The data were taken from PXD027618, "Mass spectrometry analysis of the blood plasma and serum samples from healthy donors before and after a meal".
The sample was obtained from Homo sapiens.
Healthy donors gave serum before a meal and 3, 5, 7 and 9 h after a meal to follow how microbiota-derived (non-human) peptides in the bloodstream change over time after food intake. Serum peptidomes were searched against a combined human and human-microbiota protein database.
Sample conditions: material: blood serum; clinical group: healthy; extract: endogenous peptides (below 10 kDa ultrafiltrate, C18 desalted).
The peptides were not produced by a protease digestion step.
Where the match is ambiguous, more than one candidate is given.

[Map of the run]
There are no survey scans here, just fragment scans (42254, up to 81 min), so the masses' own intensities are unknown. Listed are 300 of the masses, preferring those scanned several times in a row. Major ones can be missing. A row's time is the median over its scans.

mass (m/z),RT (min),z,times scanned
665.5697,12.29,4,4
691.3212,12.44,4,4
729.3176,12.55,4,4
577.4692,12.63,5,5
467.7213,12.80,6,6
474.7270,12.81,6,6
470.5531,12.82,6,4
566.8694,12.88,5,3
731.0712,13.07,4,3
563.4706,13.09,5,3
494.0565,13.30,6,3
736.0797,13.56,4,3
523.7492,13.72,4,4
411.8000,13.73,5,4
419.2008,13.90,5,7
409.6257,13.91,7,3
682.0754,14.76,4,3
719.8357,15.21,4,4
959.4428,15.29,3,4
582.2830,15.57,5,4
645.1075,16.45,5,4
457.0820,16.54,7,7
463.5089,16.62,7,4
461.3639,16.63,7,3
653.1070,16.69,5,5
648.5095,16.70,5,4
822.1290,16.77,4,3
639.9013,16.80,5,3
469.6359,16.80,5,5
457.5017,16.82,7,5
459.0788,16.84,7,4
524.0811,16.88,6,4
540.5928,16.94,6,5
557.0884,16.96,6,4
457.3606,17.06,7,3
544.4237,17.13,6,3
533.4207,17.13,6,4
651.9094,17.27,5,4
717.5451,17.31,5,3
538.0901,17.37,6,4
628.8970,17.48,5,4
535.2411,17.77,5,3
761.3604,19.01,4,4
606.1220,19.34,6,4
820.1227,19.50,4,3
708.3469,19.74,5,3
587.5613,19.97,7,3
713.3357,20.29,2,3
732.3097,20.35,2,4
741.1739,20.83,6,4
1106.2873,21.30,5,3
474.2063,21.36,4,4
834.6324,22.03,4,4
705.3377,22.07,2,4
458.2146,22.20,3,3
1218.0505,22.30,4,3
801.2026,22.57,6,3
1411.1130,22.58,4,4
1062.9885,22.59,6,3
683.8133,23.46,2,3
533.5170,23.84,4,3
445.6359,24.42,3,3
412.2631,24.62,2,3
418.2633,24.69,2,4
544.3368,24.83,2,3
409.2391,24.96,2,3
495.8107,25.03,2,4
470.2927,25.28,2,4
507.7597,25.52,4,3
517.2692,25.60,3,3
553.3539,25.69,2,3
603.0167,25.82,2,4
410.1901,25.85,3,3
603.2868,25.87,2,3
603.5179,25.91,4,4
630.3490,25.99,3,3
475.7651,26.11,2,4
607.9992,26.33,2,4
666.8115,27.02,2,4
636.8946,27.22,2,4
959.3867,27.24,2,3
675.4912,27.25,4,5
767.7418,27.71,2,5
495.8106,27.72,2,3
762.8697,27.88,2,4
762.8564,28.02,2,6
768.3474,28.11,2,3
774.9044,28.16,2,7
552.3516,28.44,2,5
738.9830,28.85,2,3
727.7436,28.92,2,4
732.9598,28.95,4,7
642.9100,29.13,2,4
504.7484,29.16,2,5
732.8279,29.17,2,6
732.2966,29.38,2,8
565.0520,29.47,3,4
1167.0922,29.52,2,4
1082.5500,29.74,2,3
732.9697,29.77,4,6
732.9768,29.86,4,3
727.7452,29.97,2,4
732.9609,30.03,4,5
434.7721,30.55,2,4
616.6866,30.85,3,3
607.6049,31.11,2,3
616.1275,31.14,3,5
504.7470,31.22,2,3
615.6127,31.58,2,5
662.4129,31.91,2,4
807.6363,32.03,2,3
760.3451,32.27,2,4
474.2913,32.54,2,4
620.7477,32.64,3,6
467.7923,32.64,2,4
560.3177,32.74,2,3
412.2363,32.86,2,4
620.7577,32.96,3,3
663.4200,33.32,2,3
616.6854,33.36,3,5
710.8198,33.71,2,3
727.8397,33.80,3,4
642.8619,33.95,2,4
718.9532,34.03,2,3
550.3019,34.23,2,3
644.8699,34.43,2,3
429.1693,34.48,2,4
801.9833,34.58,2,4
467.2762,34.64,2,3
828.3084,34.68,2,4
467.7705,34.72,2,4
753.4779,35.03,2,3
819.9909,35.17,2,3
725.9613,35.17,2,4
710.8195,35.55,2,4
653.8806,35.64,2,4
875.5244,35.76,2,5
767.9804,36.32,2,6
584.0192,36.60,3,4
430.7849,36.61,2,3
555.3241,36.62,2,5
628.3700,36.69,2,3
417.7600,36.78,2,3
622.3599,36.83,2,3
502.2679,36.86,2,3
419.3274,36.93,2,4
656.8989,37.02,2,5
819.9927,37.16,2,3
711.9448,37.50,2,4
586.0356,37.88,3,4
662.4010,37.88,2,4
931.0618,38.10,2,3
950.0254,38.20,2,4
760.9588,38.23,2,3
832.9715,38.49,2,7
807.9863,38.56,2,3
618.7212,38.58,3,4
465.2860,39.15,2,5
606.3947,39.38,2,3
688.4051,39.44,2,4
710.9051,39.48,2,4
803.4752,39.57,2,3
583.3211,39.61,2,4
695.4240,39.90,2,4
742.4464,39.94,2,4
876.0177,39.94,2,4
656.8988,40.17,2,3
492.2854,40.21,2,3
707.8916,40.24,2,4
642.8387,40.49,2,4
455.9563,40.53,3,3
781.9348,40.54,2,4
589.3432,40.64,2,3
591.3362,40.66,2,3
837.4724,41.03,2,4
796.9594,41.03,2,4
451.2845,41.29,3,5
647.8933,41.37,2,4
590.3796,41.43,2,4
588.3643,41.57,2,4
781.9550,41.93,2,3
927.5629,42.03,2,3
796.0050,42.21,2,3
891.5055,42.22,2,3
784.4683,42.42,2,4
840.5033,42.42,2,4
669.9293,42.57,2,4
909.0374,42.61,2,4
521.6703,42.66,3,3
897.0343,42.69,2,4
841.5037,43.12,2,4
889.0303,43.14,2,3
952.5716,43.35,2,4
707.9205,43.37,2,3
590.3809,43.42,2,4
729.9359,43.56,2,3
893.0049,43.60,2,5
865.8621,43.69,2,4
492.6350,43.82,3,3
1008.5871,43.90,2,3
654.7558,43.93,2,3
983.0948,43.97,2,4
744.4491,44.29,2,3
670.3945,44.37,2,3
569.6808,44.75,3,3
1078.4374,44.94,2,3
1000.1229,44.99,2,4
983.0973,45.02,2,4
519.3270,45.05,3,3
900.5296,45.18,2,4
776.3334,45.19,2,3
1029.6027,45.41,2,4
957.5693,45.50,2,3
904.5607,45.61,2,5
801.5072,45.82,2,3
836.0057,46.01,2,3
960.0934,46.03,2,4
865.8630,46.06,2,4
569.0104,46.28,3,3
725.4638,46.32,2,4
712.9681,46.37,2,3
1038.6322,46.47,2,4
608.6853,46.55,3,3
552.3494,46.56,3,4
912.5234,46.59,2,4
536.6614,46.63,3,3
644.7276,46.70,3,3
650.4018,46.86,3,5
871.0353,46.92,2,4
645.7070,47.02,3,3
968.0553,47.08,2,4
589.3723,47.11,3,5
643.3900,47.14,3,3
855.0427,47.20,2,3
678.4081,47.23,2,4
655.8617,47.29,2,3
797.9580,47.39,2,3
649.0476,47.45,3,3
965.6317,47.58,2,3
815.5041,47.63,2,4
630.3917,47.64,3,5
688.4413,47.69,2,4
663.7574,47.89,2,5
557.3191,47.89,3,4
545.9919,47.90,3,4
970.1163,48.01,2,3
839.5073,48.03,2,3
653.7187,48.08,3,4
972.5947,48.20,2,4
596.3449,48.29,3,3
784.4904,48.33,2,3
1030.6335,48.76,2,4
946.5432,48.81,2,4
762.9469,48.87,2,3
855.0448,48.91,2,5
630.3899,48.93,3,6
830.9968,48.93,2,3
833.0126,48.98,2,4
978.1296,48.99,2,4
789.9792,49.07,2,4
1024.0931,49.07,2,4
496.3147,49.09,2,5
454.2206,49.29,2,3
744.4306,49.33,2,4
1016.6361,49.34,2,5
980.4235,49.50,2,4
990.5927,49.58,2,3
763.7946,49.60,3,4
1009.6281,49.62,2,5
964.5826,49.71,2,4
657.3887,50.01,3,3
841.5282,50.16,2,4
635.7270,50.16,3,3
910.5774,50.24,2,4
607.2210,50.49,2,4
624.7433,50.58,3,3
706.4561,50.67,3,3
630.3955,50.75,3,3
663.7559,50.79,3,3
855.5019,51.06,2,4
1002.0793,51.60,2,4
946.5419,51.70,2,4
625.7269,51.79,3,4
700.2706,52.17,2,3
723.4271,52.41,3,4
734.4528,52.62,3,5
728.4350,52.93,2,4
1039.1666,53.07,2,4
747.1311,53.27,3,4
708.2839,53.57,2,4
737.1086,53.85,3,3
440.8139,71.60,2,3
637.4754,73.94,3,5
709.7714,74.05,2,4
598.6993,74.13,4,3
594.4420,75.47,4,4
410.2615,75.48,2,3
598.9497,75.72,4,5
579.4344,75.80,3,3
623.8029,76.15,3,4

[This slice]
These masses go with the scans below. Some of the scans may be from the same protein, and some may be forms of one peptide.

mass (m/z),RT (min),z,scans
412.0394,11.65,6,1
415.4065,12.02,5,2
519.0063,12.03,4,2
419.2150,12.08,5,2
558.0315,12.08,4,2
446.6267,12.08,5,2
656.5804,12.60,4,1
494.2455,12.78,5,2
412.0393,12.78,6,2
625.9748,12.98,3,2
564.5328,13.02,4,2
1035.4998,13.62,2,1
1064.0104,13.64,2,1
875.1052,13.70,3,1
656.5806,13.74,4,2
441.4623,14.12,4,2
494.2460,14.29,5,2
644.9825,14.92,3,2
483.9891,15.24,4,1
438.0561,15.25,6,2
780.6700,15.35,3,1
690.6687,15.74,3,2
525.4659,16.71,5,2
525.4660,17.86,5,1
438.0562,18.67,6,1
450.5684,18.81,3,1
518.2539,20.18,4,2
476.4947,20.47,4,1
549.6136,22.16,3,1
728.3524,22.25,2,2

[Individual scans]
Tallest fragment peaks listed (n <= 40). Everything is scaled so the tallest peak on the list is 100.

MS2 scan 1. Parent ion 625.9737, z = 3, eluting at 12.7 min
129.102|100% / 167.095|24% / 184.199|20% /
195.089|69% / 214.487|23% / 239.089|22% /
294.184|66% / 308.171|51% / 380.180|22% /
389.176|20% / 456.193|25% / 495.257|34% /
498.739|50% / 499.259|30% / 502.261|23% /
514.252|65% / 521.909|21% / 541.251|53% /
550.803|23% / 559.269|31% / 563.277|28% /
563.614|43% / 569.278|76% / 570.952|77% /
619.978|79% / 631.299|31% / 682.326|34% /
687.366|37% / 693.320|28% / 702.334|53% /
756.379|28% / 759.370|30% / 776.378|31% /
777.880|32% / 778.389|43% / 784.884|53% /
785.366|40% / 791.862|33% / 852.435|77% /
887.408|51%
Rank 1: LGHGHEQQHGLGHGHKF
Assignment confidence: firm
Source protein: Kininogen-1 (KNG1, P01042)
Fragment ions: internal-GH-CO = 167.095, internal-GH = 195.089, y2 = 294.184, b3 = 308.171, b7²⁺ = 380.180, y9²⁺ = 495.257, b5 = 502.261, b10²⁺ = 541.251, y15³⁺ = 569.278, precursor-H2O³⁺ = 619.978, b6 = 631.299, y13²⁺ = 756.379, y14-NH3²⁺ = 776.378, y7-NH3 = 778.389, y14²⁺ = 784.884, b15²⁺ = 791.862, y8 = 852.435, b8 = 887.408

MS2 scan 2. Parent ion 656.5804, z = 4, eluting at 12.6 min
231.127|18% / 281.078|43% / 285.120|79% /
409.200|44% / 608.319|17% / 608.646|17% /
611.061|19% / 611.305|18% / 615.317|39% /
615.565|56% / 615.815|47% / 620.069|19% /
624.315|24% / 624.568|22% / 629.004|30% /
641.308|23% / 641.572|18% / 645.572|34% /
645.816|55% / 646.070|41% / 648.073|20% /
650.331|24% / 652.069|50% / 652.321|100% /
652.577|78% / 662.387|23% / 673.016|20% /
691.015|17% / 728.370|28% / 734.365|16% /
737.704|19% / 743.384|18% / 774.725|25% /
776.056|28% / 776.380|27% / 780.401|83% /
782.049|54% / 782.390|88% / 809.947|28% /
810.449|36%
Rank 1: RHDWGHEKQRKHNLGHGHKHE
Assignment confidence: good
Source protein: Kininogen-1 (KNG1, P01042)
Fragment ions: y2 = 285.120, b3 = 409.200, b14³⁺ = 608.319, precursor-H2O⁴⁺ = 652.069, precursor-NH3⁴⁺ = 652.321, precursor-NH3⁴⁺ 13C = 652.577, b16³⁺ = 673.016, b18³⁺ = 737.704, b19³⁺ = 780.401

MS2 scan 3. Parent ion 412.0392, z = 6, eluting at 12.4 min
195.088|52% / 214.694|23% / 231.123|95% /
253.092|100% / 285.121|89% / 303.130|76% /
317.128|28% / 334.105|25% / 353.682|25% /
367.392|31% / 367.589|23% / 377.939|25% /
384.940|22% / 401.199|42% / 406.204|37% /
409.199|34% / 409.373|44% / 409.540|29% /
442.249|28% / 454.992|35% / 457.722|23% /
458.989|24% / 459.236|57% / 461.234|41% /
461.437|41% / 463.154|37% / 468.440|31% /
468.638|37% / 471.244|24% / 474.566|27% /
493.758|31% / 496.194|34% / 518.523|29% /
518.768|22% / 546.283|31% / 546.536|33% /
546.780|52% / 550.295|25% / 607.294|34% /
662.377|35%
Rank 1: HDWGHEKQRKHNLGHGHKHE
Assignment confidence: good
Source protein: Kininogen-1 (KNG1, P01042)
Fragment ions: b2 = 253.092, y2 = 285.121, b5²⁺ = 317.128, precursor-NH3⁶⁺ = 409.199, b4 = 496.194, y5 = 607.294

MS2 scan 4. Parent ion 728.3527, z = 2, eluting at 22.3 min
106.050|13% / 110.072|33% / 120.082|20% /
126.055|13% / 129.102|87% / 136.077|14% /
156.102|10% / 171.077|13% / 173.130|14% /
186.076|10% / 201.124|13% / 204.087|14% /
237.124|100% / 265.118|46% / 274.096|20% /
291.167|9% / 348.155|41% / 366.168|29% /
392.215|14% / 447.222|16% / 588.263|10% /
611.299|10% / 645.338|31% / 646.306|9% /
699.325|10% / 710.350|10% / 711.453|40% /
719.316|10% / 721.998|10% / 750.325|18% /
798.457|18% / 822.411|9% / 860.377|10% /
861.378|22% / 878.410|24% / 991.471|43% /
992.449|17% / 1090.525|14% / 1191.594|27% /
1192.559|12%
Rank 1: TYTVLQNEDTKSG
Assignment confidence: firm
Source protein: Ceruloplasmin (CP, P00450)
Fragment ions: imm Y = 136.077, internal-TV-CO = 173.130, internal-TV = 201.124, a2 = 237.124, b2 = 265.118, y3 = 291.167, b3-H2O = 348.155, b3 = 366.168, y4 = 392.215, b4-H2O = 447.222, y7 = 750.325, y8-H2O = 860.377, y9 = 991.471, y10 = 1090.525, y11 = 1191.594

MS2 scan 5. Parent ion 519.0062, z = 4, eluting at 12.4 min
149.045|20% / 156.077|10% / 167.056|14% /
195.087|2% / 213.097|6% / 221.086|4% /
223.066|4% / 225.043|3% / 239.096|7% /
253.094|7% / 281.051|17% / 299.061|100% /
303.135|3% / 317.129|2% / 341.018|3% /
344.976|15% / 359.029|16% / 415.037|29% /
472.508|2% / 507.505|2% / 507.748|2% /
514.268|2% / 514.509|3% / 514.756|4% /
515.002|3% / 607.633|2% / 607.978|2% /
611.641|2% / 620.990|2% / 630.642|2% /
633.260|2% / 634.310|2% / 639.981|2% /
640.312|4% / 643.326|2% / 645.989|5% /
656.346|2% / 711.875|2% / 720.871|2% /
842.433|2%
Against scan 3, the neutral mass is about 394.20 Da lighter. Shared peaks include scan 3's b2 and b5²⁺. Moved by the same mass: that scan's y5 to 213.097 (y2 here).
Rank 1: HDWGHEKQRKHNLGHGH
Assignment confidence: good
Source protein: Kininogen-1 (KNG1, P01042)
Fragment ions: y1 = 156.077, y2-H2O = 195.087, y2 = 213.097, b2 = 253.094, b5²⁺ = 317.129, precursor-H2O⁴⁺ = 514.509, precursor-NH3⁴⁺ = 514.756, y15³⁺ = 607.633, b5 = 633.260, y6 = 634.310, b16³⁺ = 639.981, b16³⁺ 13C = 640.312, y16³⁺ = 645.989, y12-H2O²⁺ = 711.875, y12²⁺ = 720.871

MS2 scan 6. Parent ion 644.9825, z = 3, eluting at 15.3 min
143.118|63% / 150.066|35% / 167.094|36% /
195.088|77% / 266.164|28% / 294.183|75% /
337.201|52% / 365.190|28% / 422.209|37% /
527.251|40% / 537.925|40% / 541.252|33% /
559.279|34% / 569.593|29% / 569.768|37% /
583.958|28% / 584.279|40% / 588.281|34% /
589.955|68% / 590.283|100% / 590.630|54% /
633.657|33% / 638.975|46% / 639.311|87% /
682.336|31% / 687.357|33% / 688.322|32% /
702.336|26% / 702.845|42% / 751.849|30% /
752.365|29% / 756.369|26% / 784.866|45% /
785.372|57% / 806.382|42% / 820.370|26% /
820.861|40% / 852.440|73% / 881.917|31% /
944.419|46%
Compared with scan 1, this peptide measures about 57.03 Da heavier. Shared peaks include scan 1's y2, y8, y13²⁺ and y14²⁺. Moved by the same mass, divided by the ion's charge: that scan's b3 to 365.190 (b4 here), b5 to 559.279 (b6 here), b6 to 688.322 (b7 here), b8 to 944.419 (b9 here), b10²⁺ to 569.768 (b11²⁺ here).
Rank 1: GLGHGHEQQHGLGHGHKF
Assignment confidence: firm
Source protein: Kininogen-1 (KNG1, P01042)
Fragment ions: a2 = 143.118, internal-GH = 195.088, y2 = 294.183, b4 = 365.190, b5 = 422.209, b10²⁺ = 541.252, b6 = 559.279, b11²⁺ = 569.768, y16³⁺ = 588.281, precursor-H2O³⁺ = 638.975, precursor-NH3³⁺ = 639.311, y6 = 682.336, b7 = 688.322, b15²⁺ = 751.849, y13²⁺ = 756.369, y14²⁺ = 784.866, y14²⁺ 13C = 785.372, b16²⁺ = 820.370, y8 = 852.440, y16²⁺ = 881.917, b9 = 944.419

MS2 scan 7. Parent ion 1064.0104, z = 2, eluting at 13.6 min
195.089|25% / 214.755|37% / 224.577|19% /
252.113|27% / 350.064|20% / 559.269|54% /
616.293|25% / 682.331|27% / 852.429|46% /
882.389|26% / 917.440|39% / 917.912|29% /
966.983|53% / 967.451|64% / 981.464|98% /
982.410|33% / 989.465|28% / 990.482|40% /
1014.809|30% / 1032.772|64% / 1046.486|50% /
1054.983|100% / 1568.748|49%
Against scan 6, this peptide measures about 194.08 Da heavier. Recurring here: scan 6's y6. Shifted by that mass: that scan's b4 to 559.269 (b6 here), b5 to 616.293 (b7 here), b7 to 882.389 (b9 here).
Rank 1: GHGLGHGHEQQHGLGHGHKF
Assignment confidence: good
Source protein: Kininogen-1 (KNG1, P01042)
Fragment ions: b2 = 195.089, b3 = 252.113, b6 = 559.269, b7 = 616.293, y6 = 682.331, b9 = 882.389, b18²⁺ = 917.440, y18²⁺ = 966.983, b19²⁺ = 981.464, y14 = 1568.748

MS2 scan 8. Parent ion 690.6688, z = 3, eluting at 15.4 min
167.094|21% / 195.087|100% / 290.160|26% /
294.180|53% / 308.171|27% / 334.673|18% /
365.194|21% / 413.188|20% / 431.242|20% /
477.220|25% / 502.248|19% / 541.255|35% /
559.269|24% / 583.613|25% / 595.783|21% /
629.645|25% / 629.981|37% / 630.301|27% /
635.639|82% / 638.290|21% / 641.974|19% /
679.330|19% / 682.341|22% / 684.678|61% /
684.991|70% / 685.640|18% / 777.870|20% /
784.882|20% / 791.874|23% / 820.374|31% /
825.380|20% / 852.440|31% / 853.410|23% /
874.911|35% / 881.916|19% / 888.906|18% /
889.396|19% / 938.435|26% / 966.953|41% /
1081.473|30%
Against scan 7, this peptide measures about 57.02 Da lighter. Recurring here: scan 7's y6. Moved by the same mass: scan 7's b3 to 195.087 (b2 here), b6 to 502.248 (b5 here), b7 to 559.269 (b6 here), b9 to 825.380 (b8 here).
Rank 1: HGLGHGHEQQHGLGHGHKF
Assignment confidence: firm
Source protein: Kininogen-1 (KNG1, P01042)
Fragment ions: a2 = 167.094, b2 = 195.087, b3-H2O = 290.160, y2 = 294.180, b3 = 308.171, b4 = 365.194, b8²⁺ = 413.188, y3 = 431.242, b9²⁺ = 477.220, b5 = 502.248, b10²⁺ = 541.255, b6 = 559.269, b12²⁺ = 638.290, y12-NH3²⁺ = 679.330, y6 = 682.341, precursor-H2O³⁺ = 684.678, precursor-NH3³⁺ = 684.991, y14²⁺ = 784.882, b15²⁺ = 791.874, b16²⁺ = 820.374, b8 = 825.380, y8 = 852.440, y15²⁺ = 853.410, y16²⁺ = 881.916, b17²⁺ = 888.906, y18²⁺ = 966.953, b10 = 1081.473

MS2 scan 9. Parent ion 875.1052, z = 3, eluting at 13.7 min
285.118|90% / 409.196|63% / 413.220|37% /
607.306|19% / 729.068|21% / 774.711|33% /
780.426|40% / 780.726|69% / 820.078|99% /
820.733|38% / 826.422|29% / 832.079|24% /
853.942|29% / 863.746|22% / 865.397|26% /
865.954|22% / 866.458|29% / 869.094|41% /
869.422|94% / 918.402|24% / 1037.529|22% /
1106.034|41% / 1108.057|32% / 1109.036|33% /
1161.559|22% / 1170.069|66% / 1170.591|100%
Against scan 3, the neutral mass is about 156.10 Da heavier. Shared peaks include that scan's y2 and y5. Moved by the same mass: that scan's b2 to 409.196 (b3 here).
Rank 1: RHDWGHEKQRKHNLGHGHKHE
Assignment confidence: good
Source protein: Kininogen-1 (KNG1, P01042)
Fragment ions: y2 = 285.118, b3 = 409.196, y3 = 413.220, y5 = 607.306, precursor-H2O³⁺ = 869.094, precursor-NH3³⁺ = 869.422, b7 = 918.402, b17²⁺ = 1037.529, b18²⁺ = 1106.034, y18²⁺ = 1108.057

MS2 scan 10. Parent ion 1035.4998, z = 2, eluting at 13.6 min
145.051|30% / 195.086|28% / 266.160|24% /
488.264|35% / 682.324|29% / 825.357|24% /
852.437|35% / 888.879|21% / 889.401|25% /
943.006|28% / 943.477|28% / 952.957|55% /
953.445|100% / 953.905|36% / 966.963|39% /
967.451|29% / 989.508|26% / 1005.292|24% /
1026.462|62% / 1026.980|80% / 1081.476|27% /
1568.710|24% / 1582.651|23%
Same neutral mass as scan 8, in a different charge state, but 2 min earlier. Shared peaks include scan 8's b2, b10, y8 and y18²⁺.
Rank 1: HGLGHGHEQQHGLGHGHKF
Assignment confidence: good
Source protein: Kininogen-1 (KNG1, P01042)
Fragment ions: b2 = 195.086, internal-HK = 266.160, y4 = 488.264, y8 = 852.437, b18²⁺ = 952.957, b9 = 953.445, y18²⁺ = 966.963, y9 = 989.508, precursor-NH3²⁺ = 1026.980, b10 = 1081.476

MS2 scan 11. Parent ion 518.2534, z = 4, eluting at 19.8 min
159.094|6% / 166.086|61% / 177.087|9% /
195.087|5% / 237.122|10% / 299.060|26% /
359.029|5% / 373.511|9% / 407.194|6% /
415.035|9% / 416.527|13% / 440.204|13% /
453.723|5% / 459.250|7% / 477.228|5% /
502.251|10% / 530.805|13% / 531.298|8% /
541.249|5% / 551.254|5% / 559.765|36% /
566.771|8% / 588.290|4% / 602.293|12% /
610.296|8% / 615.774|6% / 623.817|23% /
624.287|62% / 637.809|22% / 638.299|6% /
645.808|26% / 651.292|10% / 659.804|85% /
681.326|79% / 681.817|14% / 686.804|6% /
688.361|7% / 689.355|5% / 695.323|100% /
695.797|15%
The same neutral mass as scan 8, at another charge, but 4 min later. Recurring here: that scan's b2, b5 and b10²⁺.
Rank 1: HGLGHGHEQQHGLGHGHKF
Assignment confidence: good
Source protein: Kininogen-1 (KNG1, P01042)
Fragment ions: y1 = 166.086, b2 = 195.087, b5 = 502.251, b10²⁺ = 541.249

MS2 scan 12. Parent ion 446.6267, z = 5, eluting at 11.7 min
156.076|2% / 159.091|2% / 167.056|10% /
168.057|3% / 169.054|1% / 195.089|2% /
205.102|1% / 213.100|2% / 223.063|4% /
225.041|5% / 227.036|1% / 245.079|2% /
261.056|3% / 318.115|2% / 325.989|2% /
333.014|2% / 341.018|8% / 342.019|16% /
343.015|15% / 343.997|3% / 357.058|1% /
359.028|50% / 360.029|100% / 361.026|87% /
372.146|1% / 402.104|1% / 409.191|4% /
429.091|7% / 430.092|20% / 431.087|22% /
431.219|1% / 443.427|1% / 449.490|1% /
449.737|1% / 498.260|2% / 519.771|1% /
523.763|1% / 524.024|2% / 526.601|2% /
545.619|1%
Against scan 5, this peptide measures about 156.10 Da heavier. Shared peaks include that scan's y1 and y2. Shifted by that mass: scan 5's b2 to 409.191 (b3 here).
Rank 1: RHDWGHEKQRKHNLGHGH
Assignment confidence: good
Source protein: Kininogen-1 (KNG1, P01042)
Fragment ions: y1 = 156.076, imm W = 159.091, y2-H2O = 195.089, b3²⁺ = 205.102, y2 = 213.100, b3 = 409.191, y9-NH3²⁺ = 519.771, y13³⁺ = 526.601, y14³⁺ = 545.619

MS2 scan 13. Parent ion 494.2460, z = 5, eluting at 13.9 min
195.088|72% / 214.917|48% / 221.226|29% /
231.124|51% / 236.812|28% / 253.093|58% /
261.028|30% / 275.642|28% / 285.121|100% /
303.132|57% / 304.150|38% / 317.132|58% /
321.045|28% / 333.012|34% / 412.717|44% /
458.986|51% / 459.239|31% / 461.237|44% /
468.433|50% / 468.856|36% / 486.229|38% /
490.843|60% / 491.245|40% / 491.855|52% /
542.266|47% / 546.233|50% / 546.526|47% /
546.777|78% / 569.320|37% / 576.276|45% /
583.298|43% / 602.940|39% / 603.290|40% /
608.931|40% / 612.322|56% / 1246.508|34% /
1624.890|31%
The same neutral mass as scan 3, in a different charge state, but 2 min later. The peaks in common include that scan's b2, b5²⁺ and y2.
Rank 1: HDWGHEKQRKHNLGHGHKHE
Assignment confidence: good
Source protein: Kininogen-1 (KNG1, P01042)
Fragment ions: b2 = 253.093, y4²⁺ = 275.642, y2 = 285.121, y5²⁺ = 304.150, b5²⁺ = 317.132, precursor-NH3⁵⁺ = 490.843, y15³⁺ = 612.322

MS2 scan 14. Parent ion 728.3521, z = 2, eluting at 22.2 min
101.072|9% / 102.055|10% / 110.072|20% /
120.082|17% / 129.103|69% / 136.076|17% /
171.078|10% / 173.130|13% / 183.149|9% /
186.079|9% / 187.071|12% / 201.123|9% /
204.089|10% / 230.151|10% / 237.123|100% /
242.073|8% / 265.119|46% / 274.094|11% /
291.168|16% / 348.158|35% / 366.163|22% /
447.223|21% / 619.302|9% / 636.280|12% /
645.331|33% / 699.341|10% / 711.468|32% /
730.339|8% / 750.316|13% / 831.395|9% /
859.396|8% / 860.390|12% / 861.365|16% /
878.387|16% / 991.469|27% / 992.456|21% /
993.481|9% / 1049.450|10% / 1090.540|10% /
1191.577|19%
Same precursor as scan 4 and at about the same time. Recurring here: that scan's b2, b3, y3, y7, y9, y10 and y11.
Rank 1: TYTVLQNEDTKSG
Assignment confidence: firm
Source protein: Ceruloplasmin (CP, P00450)
Fragment ions: imm Q = 101.072, imm E = 102.055, imm Y = 136.076, internal-TV-CO = 173.130, internal-TV = 201.123, internal-TK = 230.151, a2 = 237.123, b2 = 265.119, y3 = 291.168, b3-H2O = 348.158, b3 = 366.163, b4-H2O = 447.223, y6 = 636.280, y7 = 750.316, y8-H2O = 860.390, y8-NH3 = 861.365, y8 = 878.387, y9 = 991.469, y10 = 1090.540, y11 = 1191.577

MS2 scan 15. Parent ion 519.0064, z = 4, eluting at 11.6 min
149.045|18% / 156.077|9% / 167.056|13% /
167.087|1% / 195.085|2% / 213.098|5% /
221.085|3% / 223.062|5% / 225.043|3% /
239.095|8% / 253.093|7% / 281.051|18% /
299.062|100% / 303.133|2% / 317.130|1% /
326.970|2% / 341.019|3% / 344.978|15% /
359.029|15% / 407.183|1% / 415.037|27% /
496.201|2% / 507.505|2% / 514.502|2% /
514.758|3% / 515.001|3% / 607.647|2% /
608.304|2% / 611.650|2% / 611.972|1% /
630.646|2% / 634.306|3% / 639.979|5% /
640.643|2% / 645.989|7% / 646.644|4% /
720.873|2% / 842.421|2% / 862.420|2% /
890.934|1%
Same precursor as scan 5. Recurring here: that scan's b5²⁺, b16³⁺, y1, y2, y6, y12²⁺, y15³⁺ and y16³⁺.
Rank 1: HDWGHEKQRKHNLGHGH
Assignment confidence: firm
Source protein: Kininogen-1 (KNG1, P01042)
Fragment ions: y1 = 156.077, y2 = 213.098, b2 = 253.093, b5²⁺ = 317.130, y4 = 407.183, b4 = 496.201, precursor-H2O⁴⁺ = 514.502, precursor-NH3⁴⁺ = 514.758, y15³⁺ = 607.647, y6 = 634.306, b16³⁺ = 639.979, y16³⁺ = 645.989, y12²⁺ = 720.873, b14²⁺ = 862.420

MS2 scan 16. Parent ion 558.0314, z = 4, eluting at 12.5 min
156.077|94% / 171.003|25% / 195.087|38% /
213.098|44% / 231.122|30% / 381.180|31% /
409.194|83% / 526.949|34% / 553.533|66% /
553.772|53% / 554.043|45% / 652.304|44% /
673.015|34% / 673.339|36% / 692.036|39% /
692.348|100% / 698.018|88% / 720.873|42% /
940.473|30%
Same neutral mass as scan 12, in a different charge state. Shared peaks include scan 12's b3, y1 and y2.
Rank 1: RHDWGHEKQRKHNLGHGH
Assignment confidence: good
Source protein: Kininogen-1 (KNG1, P01042)
Fragment ions: y1 = 156.077, y2-H2O = 195.087, y2 = 213.098, b3 = 409.194, precursor-H2O⁴⁺ = 553.533, precursor-NH3⁴⁺ = 553.772, b5 = 652.304, b16³⁺ = 673.015, y12²⁺ = 720.873, b15²⁺ = 940.473

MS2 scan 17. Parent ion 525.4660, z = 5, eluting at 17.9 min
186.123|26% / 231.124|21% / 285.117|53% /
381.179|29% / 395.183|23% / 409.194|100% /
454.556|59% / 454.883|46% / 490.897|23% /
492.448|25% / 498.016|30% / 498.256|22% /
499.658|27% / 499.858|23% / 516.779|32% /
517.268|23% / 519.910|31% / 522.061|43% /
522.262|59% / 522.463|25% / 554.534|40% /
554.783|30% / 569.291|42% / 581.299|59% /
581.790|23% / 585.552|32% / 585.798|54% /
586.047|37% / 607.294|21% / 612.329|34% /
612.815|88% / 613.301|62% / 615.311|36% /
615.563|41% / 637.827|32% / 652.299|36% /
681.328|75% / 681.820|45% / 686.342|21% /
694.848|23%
The same neutral mass as scan 9, at another charge, but 4 min later. The peaks in common include scan 9's b3, y2 and y5.
Rank 1: RHDWGHEKQRKHNLGHGHKHE
Assignment confidence: good
Source protein: Kininogen-1 (KNG1, P01042)
Fragment ions: y2 = 285.117, b6²⁺ = 395.183, b3 = 409.194, precursor-NH3⁵⁺ = 522.061, precursor-NH3⁵⁺ 13C = 522.262, precursor-NH3⁵⁺ 13C2 = 522.463, y5 = 607.294, y15³⁺ = 612.329, b5 = 652.299

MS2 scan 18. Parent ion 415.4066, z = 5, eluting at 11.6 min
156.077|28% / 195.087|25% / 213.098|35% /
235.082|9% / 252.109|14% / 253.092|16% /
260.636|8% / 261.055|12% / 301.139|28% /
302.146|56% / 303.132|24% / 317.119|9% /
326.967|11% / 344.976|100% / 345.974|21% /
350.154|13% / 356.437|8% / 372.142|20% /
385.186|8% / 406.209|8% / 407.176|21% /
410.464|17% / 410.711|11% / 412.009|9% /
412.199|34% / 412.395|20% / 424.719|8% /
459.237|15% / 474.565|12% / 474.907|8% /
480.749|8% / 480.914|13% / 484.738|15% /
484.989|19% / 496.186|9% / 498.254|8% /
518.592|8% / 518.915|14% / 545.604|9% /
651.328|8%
The same neutral mass as scan 15, in a different charge state and at about the same time. Recurring here: scan 15's b2, y1, y2 and y4.
Rank 1: HDWGHEKQRKHNLGHGH
Assignment confidence: good
Source protein: Kininogen-1 (KNG1, P01042)
Fragment ions: y1 = 156.077, y2-H2O = 195.087, y2 = 213.098, b2-H2O = 235.082, internal-GHG = 252.109, b2 = 253.092, y5²⁺ = 260.636, y3 = 350.154, y4 = 407.176, precursor-NH3⁵⁺ = 412.009, b4 = 496.186, b12³⁺ = 518.592

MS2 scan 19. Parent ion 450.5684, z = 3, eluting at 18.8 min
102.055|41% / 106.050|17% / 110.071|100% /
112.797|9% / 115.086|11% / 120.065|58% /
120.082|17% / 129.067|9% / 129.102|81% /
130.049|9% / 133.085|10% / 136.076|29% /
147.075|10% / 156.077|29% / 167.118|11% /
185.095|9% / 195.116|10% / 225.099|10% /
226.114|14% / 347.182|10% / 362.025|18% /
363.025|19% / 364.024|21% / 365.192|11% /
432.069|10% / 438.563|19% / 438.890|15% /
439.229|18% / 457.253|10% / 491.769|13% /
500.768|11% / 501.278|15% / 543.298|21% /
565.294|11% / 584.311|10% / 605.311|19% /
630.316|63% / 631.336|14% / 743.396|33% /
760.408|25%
Rank 1: SSRIGEIKEETT
Assignment confidence: firm
Source protein: Kininogen-1 (KNG1, P01042)
Fragment ions: y1-H2O = 102.055, y1 = 120.065, a2 = 147.075, b9-H2O²⁺ = 491.769, b9²⁺ = 500.768, b5 = 501.278, b10²⁺ = 565.294, b6 = 630.316, b7 = 743.396

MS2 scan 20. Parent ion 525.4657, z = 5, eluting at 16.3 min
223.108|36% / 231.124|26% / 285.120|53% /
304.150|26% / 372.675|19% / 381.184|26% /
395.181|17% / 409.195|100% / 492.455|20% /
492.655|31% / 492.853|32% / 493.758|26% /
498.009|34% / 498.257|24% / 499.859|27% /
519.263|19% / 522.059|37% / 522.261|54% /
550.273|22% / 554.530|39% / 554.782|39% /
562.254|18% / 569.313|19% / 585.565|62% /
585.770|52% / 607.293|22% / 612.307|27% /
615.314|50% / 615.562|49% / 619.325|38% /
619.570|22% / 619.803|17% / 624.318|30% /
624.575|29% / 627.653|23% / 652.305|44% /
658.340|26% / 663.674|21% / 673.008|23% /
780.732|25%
Same neutral mass as scan 2, at another charge, but 4 min later. Shared peaks include that scan's b3, b16³⁺ and y2.
Rank 1: RHDWGHEKQRKHNLGHGHKHE
Assignment confidence: good
Source protein: Kininogen-1 (KNG1, P01042)
Fragment ions: y2 = 285.120, y5²⁺ = 304.150, y6²⁺ = 372.675, b6²⁺ = 395.181, b3 = 409.195, precursor-NH3⁵⁺ = 522.059, precursor-NH3⁵⁺ 13C = 522.261, y4 = 550.273, y14³⁺ = 569.313, y5 = 607.293, b16³⁺ = 673.008

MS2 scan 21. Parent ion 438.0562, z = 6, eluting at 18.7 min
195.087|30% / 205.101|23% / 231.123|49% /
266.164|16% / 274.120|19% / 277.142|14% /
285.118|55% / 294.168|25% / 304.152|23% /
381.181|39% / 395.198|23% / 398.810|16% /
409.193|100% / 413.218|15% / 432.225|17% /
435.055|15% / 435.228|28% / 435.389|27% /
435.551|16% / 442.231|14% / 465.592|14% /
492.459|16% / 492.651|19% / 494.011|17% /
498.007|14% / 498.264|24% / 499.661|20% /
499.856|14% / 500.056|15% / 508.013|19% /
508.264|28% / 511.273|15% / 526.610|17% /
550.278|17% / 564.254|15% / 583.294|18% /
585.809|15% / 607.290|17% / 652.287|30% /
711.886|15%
The same neutral mass as scan 17, at another charge. Recurring here: that scan's b3, b5, y2 and y5.
Rank 1: RHDWGHEKQRKHNLGHGHKHE
Assignment confidence: good
Source protein: Kininogen-1 (KNG1, P01042)
Fragment ions: internal-GH = 195.087, b3²⁺ = 205.101, internal-KH = 266.164, b2-NH3 = 277.142, y2 = 285.118, b2 = 294.168, y5²⁺ = 304.152, y3-H2O = 395.198, b3 = 409.193, y3 = 413.218, precursor-H2O⁶⁺ = 435.055, y13³⁺ = 526.610, y4 = 550.278, y10²⁺ = 583.294, y5 = 607.290, b5 = 652.287

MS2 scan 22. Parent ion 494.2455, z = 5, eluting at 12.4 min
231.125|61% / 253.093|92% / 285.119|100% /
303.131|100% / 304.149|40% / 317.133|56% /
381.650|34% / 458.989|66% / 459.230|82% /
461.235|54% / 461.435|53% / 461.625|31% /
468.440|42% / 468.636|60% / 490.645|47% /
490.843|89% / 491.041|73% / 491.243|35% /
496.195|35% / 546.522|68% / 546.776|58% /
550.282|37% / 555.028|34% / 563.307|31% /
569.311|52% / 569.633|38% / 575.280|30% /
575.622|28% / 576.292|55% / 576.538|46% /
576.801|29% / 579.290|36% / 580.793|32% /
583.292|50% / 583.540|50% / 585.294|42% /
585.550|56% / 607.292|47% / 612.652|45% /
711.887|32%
The same neutral mass as scan 3, in a different charge state and at about the same time. Recurring here: scan 3's b2, b4, b5²⁺, y2 and y5.
Rank 1: HDWGHEKQRKHNLGHGHKHE
Assignment confidence: good
Source protein: Kininogen-1 (KNG1, P01042)
Fragment ions: b2 = 253.093, y2 = 285.119, y5²⁺ = 304.149, b5²⁺ = 317.133, b6²⁺ = 381.650, precursor-H2O⁵⁺ = 490.645, precursor-NH3⁵⁺ = 490.843, precursor-NH3⁵⁺ 13C = 491.041, precursor-NH3⁵⁺ 13C2 = 491.243, b4 = 496.195, y4 = 550.282, y14³⁺ = 569.311, b14³⁺ = 575.280, y10²⁺ = 583.292, y5 = 607.292

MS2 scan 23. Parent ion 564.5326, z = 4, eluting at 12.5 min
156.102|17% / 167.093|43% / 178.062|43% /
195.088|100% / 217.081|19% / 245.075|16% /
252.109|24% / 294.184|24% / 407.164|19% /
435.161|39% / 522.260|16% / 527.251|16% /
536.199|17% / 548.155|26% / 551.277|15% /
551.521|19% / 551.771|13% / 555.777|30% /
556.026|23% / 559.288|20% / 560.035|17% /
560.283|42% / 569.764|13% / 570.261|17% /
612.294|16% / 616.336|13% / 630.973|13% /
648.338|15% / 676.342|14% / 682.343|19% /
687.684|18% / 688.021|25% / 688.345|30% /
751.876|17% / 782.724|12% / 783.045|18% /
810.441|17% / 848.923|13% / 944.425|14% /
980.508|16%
Against scan 7, the neutral mass is about 128.10 Da heavier. Shared peaks include scan 7's b2 and b3. Shifted by that mass: scan 7's y6 to 810.441 (y7 here).
Rank 1: GHGLGHGHEQQHGLGHGHKFK
Assignment confidence: good
Source protein: Kininogen-1 (KNG1, P01042)
Fragment ions: a2 = 167.093, b2 = 195.088, b3 = 252.109, y2 = 294.184, precursor-H2O⁴⁺ = 560.035, precursor-NH3⁴⁺ = 560.283, b11²⁺ = 569.764, b11²⁺ 13C = 570.261, y17³⁺ = 630.973, y19³⁺ = 687.684, y19³⁺ 13C = 688.021, y13²⁺ = 751.876, y7 = 810.441, y15²⁺ = 848.923

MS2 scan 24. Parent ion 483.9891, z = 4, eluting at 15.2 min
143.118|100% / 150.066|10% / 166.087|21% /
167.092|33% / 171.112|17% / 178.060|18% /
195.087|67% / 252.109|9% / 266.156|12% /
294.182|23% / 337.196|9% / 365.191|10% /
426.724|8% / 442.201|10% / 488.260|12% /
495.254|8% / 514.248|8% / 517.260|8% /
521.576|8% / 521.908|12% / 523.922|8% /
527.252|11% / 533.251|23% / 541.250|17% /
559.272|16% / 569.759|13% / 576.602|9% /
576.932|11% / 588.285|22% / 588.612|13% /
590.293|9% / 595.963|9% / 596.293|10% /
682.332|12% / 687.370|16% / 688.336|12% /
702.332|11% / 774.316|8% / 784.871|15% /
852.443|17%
Same neutral mass as scan 6, in a different charge state and at about the same time. Recurring here: scan 6's b6, b10²⁺, b11²⁺, y2, y6, y8, y14²⁺ and y16³⁺.
Rank 1: GLGHGHEQQHGLGHGHKF
Assignment confidence: firm
Source protein: Kininogen-1 (KNG1, P01042)
Fragment ions: a2 = 143.118, y1 = 166.087, internal-GH-CO = 167.092, b2 = 171.112, internal-GH = 195.087, internal-GHG = 252.109, y2 = 294.182, a4 = 337.196, b4 = 365.191, y8²⁺ = 426.724, y4 = 488.260, y9²⁺ = 495.254, b10²⁺ = 541.250, b6 = 559.272, b11²⁺ = 569.759, y16³⁺ = 588.285, y6 = 682.332, y14²⁺ = 784.871, y8 = 852.443

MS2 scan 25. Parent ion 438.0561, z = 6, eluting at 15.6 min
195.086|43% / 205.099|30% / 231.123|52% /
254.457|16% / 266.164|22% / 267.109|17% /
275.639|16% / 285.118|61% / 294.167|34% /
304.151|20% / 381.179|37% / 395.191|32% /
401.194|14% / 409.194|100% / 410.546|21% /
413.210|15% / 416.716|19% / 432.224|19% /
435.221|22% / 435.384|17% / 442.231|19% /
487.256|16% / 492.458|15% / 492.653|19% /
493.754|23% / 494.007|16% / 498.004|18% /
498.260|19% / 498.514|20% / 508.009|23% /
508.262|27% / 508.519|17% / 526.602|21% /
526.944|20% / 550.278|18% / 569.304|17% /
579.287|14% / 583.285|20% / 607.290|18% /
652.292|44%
The same precursor as scan 21, but 3 min earlier. Shared peaks include scan 21's b5, y2, y3, y4, y5, y5²⁺, y10²⁺ and y13³⁺.
Rank 1: RHDWGHEKQRKHNLGHGHKHE
Assignment confidence: firm
Source protein: Kininogen-1 (KNG1, P01042)
Fragment ions: internal-GH = 195.086, b3²⁺ = 205.099, y2-H2O = 267.109, y4²⁺ = 275.639, y2 = 285.118, b2 = 294.167, y5²⁺ = 304.151, y7²⁺ = 401.194, b3 = 409.194, y3 = 413.210, precursor-NH3⁶⁺ = 435.221, y13³⁺ = 526.602, y4 = 550.278, y14³⁺ = 569.304, y10²⁺ = 583.285, y5 = 607.290, b5 = 652.292

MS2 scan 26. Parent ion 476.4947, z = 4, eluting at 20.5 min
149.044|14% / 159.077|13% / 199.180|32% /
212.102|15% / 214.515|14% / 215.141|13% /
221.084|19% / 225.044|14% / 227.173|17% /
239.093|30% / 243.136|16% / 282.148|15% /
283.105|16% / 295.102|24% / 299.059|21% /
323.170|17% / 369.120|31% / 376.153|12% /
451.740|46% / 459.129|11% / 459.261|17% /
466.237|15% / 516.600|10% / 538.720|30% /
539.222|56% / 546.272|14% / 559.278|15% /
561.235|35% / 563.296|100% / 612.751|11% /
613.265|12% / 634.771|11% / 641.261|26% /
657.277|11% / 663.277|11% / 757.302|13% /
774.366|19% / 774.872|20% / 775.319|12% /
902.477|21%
Rank 1: ILESEEKGDPNKPSGFR
Assignment confidence: good
Source protein: PDZ and LIM domain protein 1 (PDLIM1, O00151)
Fragment ions: a2 = 199.180, b2 = 227.173, y5²⁺ = 282.148, y8²⁺ = 451.740, y4 = 466.237, y14²⁺ = 774.366, y14²⁺ 13C = 774.872, y8 = 902.477

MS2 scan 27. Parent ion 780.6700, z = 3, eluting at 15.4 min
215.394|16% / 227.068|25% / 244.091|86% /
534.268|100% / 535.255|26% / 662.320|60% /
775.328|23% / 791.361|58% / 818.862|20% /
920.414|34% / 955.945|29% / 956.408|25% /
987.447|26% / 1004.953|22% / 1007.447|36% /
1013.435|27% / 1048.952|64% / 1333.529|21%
Rank 1: DQADGSRASVDSGSSEEQGGSSRA
Assignment confidence: good
Source protein: Polymeric immunoglobulin receptor (PIGR, P01833)
Fragment ions: b2-NH3 = 227.068, b2 = 244.091, y6 = 534.268, y7 = 662.320, b16²⁺ = 775.328, y8 = 791.361, y9 = 920.414, b10 = 987.447, y10 = 1007.447, y21²⁺ = 1013.435, y22²⁺ = 1048.952

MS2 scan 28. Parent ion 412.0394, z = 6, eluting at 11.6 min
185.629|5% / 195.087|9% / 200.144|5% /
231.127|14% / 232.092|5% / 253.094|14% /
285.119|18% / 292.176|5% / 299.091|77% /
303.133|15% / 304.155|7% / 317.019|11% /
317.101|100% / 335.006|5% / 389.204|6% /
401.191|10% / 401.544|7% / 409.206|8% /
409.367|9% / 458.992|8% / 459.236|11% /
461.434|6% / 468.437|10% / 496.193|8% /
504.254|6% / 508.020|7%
The same neutral mass as scan 13, in a different charge state, but 2 min earlier. Recurring here: scan 13's b2, y2 and y5²⁺.
Rank 1: HDWGHEKQRKHNLGHGHKHE
Assignment confidence: good
Source protein: Kininogen-1 (KNG1, P01042)
Fragment ions: b2 = 253.094, y2 = 285.119, y5²⁺ = 304.155, y7²⁺ = 401.191, precursor-NH3⁶⁺ = 409.206, b4 = 496.193

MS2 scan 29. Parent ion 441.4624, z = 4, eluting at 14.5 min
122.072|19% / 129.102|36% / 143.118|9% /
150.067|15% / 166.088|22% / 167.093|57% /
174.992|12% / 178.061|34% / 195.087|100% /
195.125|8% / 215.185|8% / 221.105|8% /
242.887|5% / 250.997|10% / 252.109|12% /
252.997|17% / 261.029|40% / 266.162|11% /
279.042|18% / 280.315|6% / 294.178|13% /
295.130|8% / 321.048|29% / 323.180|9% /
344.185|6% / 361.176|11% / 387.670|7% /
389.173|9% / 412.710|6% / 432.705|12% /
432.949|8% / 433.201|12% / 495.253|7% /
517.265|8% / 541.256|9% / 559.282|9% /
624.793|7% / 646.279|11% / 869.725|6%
Relative to scan 1, this peptide measures about 113.08 Da lighter. Shared peaks include scan 1's y2 and y9²⁺. Shifted by that mass: scan 1's b3 to 195.087 (b2 here), b5 to 389.173 (b4 here).
Rank 1: GHGHEQQHGLGHGHKF
Assignment confidence: firm
Source protein: Kininogen-1 (KNG1, P01042)
Fragment ions: y1 = 166.088, a2 = 167.093, b2 = 195.087, b3 = 252.109, internal-HK = 266.162, y2 = 294.178, b10³⁺ = 361.176, b7²⁺ = 387.670, b4 = 389.173, y9²⁺ = 495.253, b10²⁺ = 541.256, y10²⁺ = 559.282, b6 = 646.279

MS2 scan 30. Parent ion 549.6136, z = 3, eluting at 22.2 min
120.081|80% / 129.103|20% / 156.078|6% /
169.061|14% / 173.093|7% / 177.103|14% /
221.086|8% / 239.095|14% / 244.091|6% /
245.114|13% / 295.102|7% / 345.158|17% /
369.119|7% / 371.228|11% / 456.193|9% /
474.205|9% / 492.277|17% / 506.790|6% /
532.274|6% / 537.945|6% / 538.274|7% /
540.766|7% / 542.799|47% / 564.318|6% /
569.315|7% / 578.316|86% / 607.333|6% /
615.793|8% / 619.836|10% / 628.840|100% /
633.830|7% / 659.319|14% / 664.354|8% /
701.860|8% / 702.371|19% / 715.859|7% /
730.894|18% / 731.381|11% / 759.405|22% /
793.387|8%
Rank 1: EGGFTATGQRQLRPE
Assignment confidence: firm
Source protein: Extracellular matrix protein 1 (ECM1, Q16610)
Fragment ions: imm F = 120.081, b2-H2O = 169.061, internal-TA = 173.093, b3 = 244.091, y2 = 245.114, b5-H2O = 474.205, y8²⁺ = 492.277, y9²⁺ = 542.799, y10-H2O²⁺ = 569.315, y10²⁺ = 578.316, y11-H2O²⁺ = 619.836, y11²⁺ = 628.840, b13²⁺ = 701.860, y12²⁺ = 702.371, y13²⁺ = 730.894, y14²⁺ = 759.405

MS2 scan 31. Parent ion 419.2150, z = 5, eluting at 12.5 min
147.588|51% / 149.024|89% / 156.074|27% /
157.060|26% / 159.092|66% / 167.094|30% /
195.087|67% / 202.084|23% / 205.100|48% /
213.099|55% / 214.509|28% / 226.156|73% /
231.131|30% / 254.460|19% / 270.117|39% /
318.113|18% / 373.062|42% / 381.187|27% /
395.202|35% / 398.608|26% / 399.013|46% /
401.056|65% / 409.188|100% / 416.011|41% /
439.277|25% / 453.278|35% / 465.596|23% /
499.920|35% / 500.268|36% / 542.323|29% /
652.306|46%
Relative to scan 25, the neutral mass is about 531.25 Da lighter. Shared peaks include scan 25's b3, b3²⁺ and b5.
Rank 1: RHDWGHEKQRKHNLGHG
Assignment confidence: good
Source protein: Kininogen-1 (KNG1, P01042)
Fragment ions: b2²⁺ = 147.588, imm W = 159.092, y2-H2O = 195.087, b3²⁺ = 205.100, y2 = 213.099, y3 = 270.117, internal-HEK = 395.202, b3 = 409.188, b5 = 652.306

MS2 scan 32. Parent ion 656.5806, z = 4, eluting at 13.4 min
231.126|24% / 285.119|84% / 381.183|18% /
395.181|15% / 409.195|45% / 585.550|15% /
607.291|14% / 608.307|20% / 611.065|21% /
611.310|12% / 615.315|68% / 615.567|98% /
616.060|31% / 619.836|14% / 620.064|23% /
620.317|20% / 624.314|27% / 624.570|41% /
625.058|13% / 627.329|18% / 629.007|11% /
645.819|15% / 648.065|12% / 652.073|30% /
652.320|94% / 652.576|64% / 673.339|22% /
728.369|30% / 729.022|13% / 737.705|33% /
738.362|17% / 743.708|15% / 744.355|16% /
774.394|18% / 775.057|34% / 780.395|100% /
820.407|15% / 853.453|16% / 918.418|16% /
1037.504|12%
Same neutral mass as scan 21, at another charge, but 5 min earlier. Shared peaks include that scan's b3, y2 and y5.
Rank 1: RHDWGHEKQRKHNLGHGHKHE
Assignment confidence: good
Source protein: Kininogen-1 (KNG1, P01042)
Fragment ions: y2 = 285.119, b6²⁺ = 395.181, b3 = 409.195, y5 = 607.291, b14³⁺ = 608.307, b15³⁺ = 627.329, precursor-H2O⁴⁺ = 652.073, precursor-NH3⁴⁺ = 652.320, precursor-NH3⁴⁺ 13C = 652.576, b18³⁺ = 737.705, y6 = 744.355, b19³⁺ = 780.395, y14²⁺ = 853.453, b17²⁺ = 1037.504

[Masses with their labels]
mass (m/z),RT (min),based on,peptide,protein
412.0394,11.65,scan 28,HDWGHEKQRKHNLGHGHKHE,KNG1
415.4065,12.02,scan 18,HDWGHEKQRKHNLGHGH,KNG1
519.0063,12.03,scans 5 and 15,HDWGHEKQRKHNLGHGH,KNG1
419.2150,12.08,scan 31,RHDWGHEKQRKHNLGHG,KNG1
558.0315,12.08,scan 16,RHDWGHEKQRKHNLGHGH,KNG1
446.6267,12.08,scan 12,RHDWGHEKQRKHNLGHGH,KNG1
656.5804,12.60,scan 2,RHDWGHEKQRKHNLGHGHKHE,KNG1
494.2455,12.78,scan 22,HDWGHEKQRKHNLGHGHKHE,KNG1
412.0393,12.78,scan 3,HDWGHEKQRKHNLGHGHKHE,KNG1
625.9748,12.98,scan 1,LGHGHEQQHGLGHGHKF,KNG1
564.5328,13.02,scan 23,GHGLGHGHEQQHGLGHGHKFK,KNG1
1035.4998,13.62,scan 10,HGLGHGHEQQHGLGHGHKF,KNG1
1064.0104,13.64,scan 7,GHGLGHGHEQQHGLGHGHKF,KNG1
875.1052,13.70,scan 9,RHDWGHEKQRKHNLGHGHKHE,KNG1
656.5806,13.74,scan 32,RHDWGHEKQRKHNLGHGHKHE,KNG1
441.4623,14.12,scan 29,GHGHEQQHGLGHGHKF,KNG1
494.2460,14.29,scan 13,HDWGHEKQRKHNLGHGHKHE,KNG1
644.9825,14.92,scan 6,GLGHGHEQQHGLGHGHKF,KNG1
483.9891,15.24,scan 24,GLGHGHEQQHGLGHGHKF,KNG1
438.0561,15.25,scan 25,RHDWGHEKQRKHNLGHGHKHE,KNG1
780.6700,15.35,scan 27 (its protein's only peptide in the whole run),DQADGSRASVDSGSSEEQGGSSRA,PIGR (rests on one peptide)
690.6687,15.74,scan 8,HGLGHGHEQQHGLGHGHKF,KNG1
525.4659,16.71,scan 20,RHDWGHEKQRKHNLGHGHKHE,KNG1
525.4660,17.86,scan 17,RHDWGHEKQRKHNLGHGHKHE,KNG1
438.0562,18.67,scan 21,RHDWGHEKQRKHNLGHGHKHE,KNG1
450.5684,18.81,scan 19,SSRIGEIKEETT,KNG1
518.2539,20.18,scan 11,HGLGHGHEQQHGLGHGHKF,KNG1
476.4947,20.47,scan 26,ILESEEKGDPNKPSGFR,PDLIM1
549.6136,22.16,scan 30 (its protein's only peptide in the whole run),EGGFTATGQRQLRPE,ECM1 (rests on one peptide)
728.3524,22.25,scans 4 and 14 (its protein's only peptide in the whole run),TYTVLQNEDTKSG,CP (rests on one peptide)

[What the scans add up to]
- Scans 1, 2, 3, 5, 6, 7, 8, 9, 10, 11, 12, 13, 15, 16, 17, 18, 19, 20, 21, 22, 23, 24, 25, 28, 29, 31 and 32: 12 peptides of Kininogen-1 (KNG1, P01042). These scans cover residues 390-401, 428-448 and 458-478 of its 644 residues.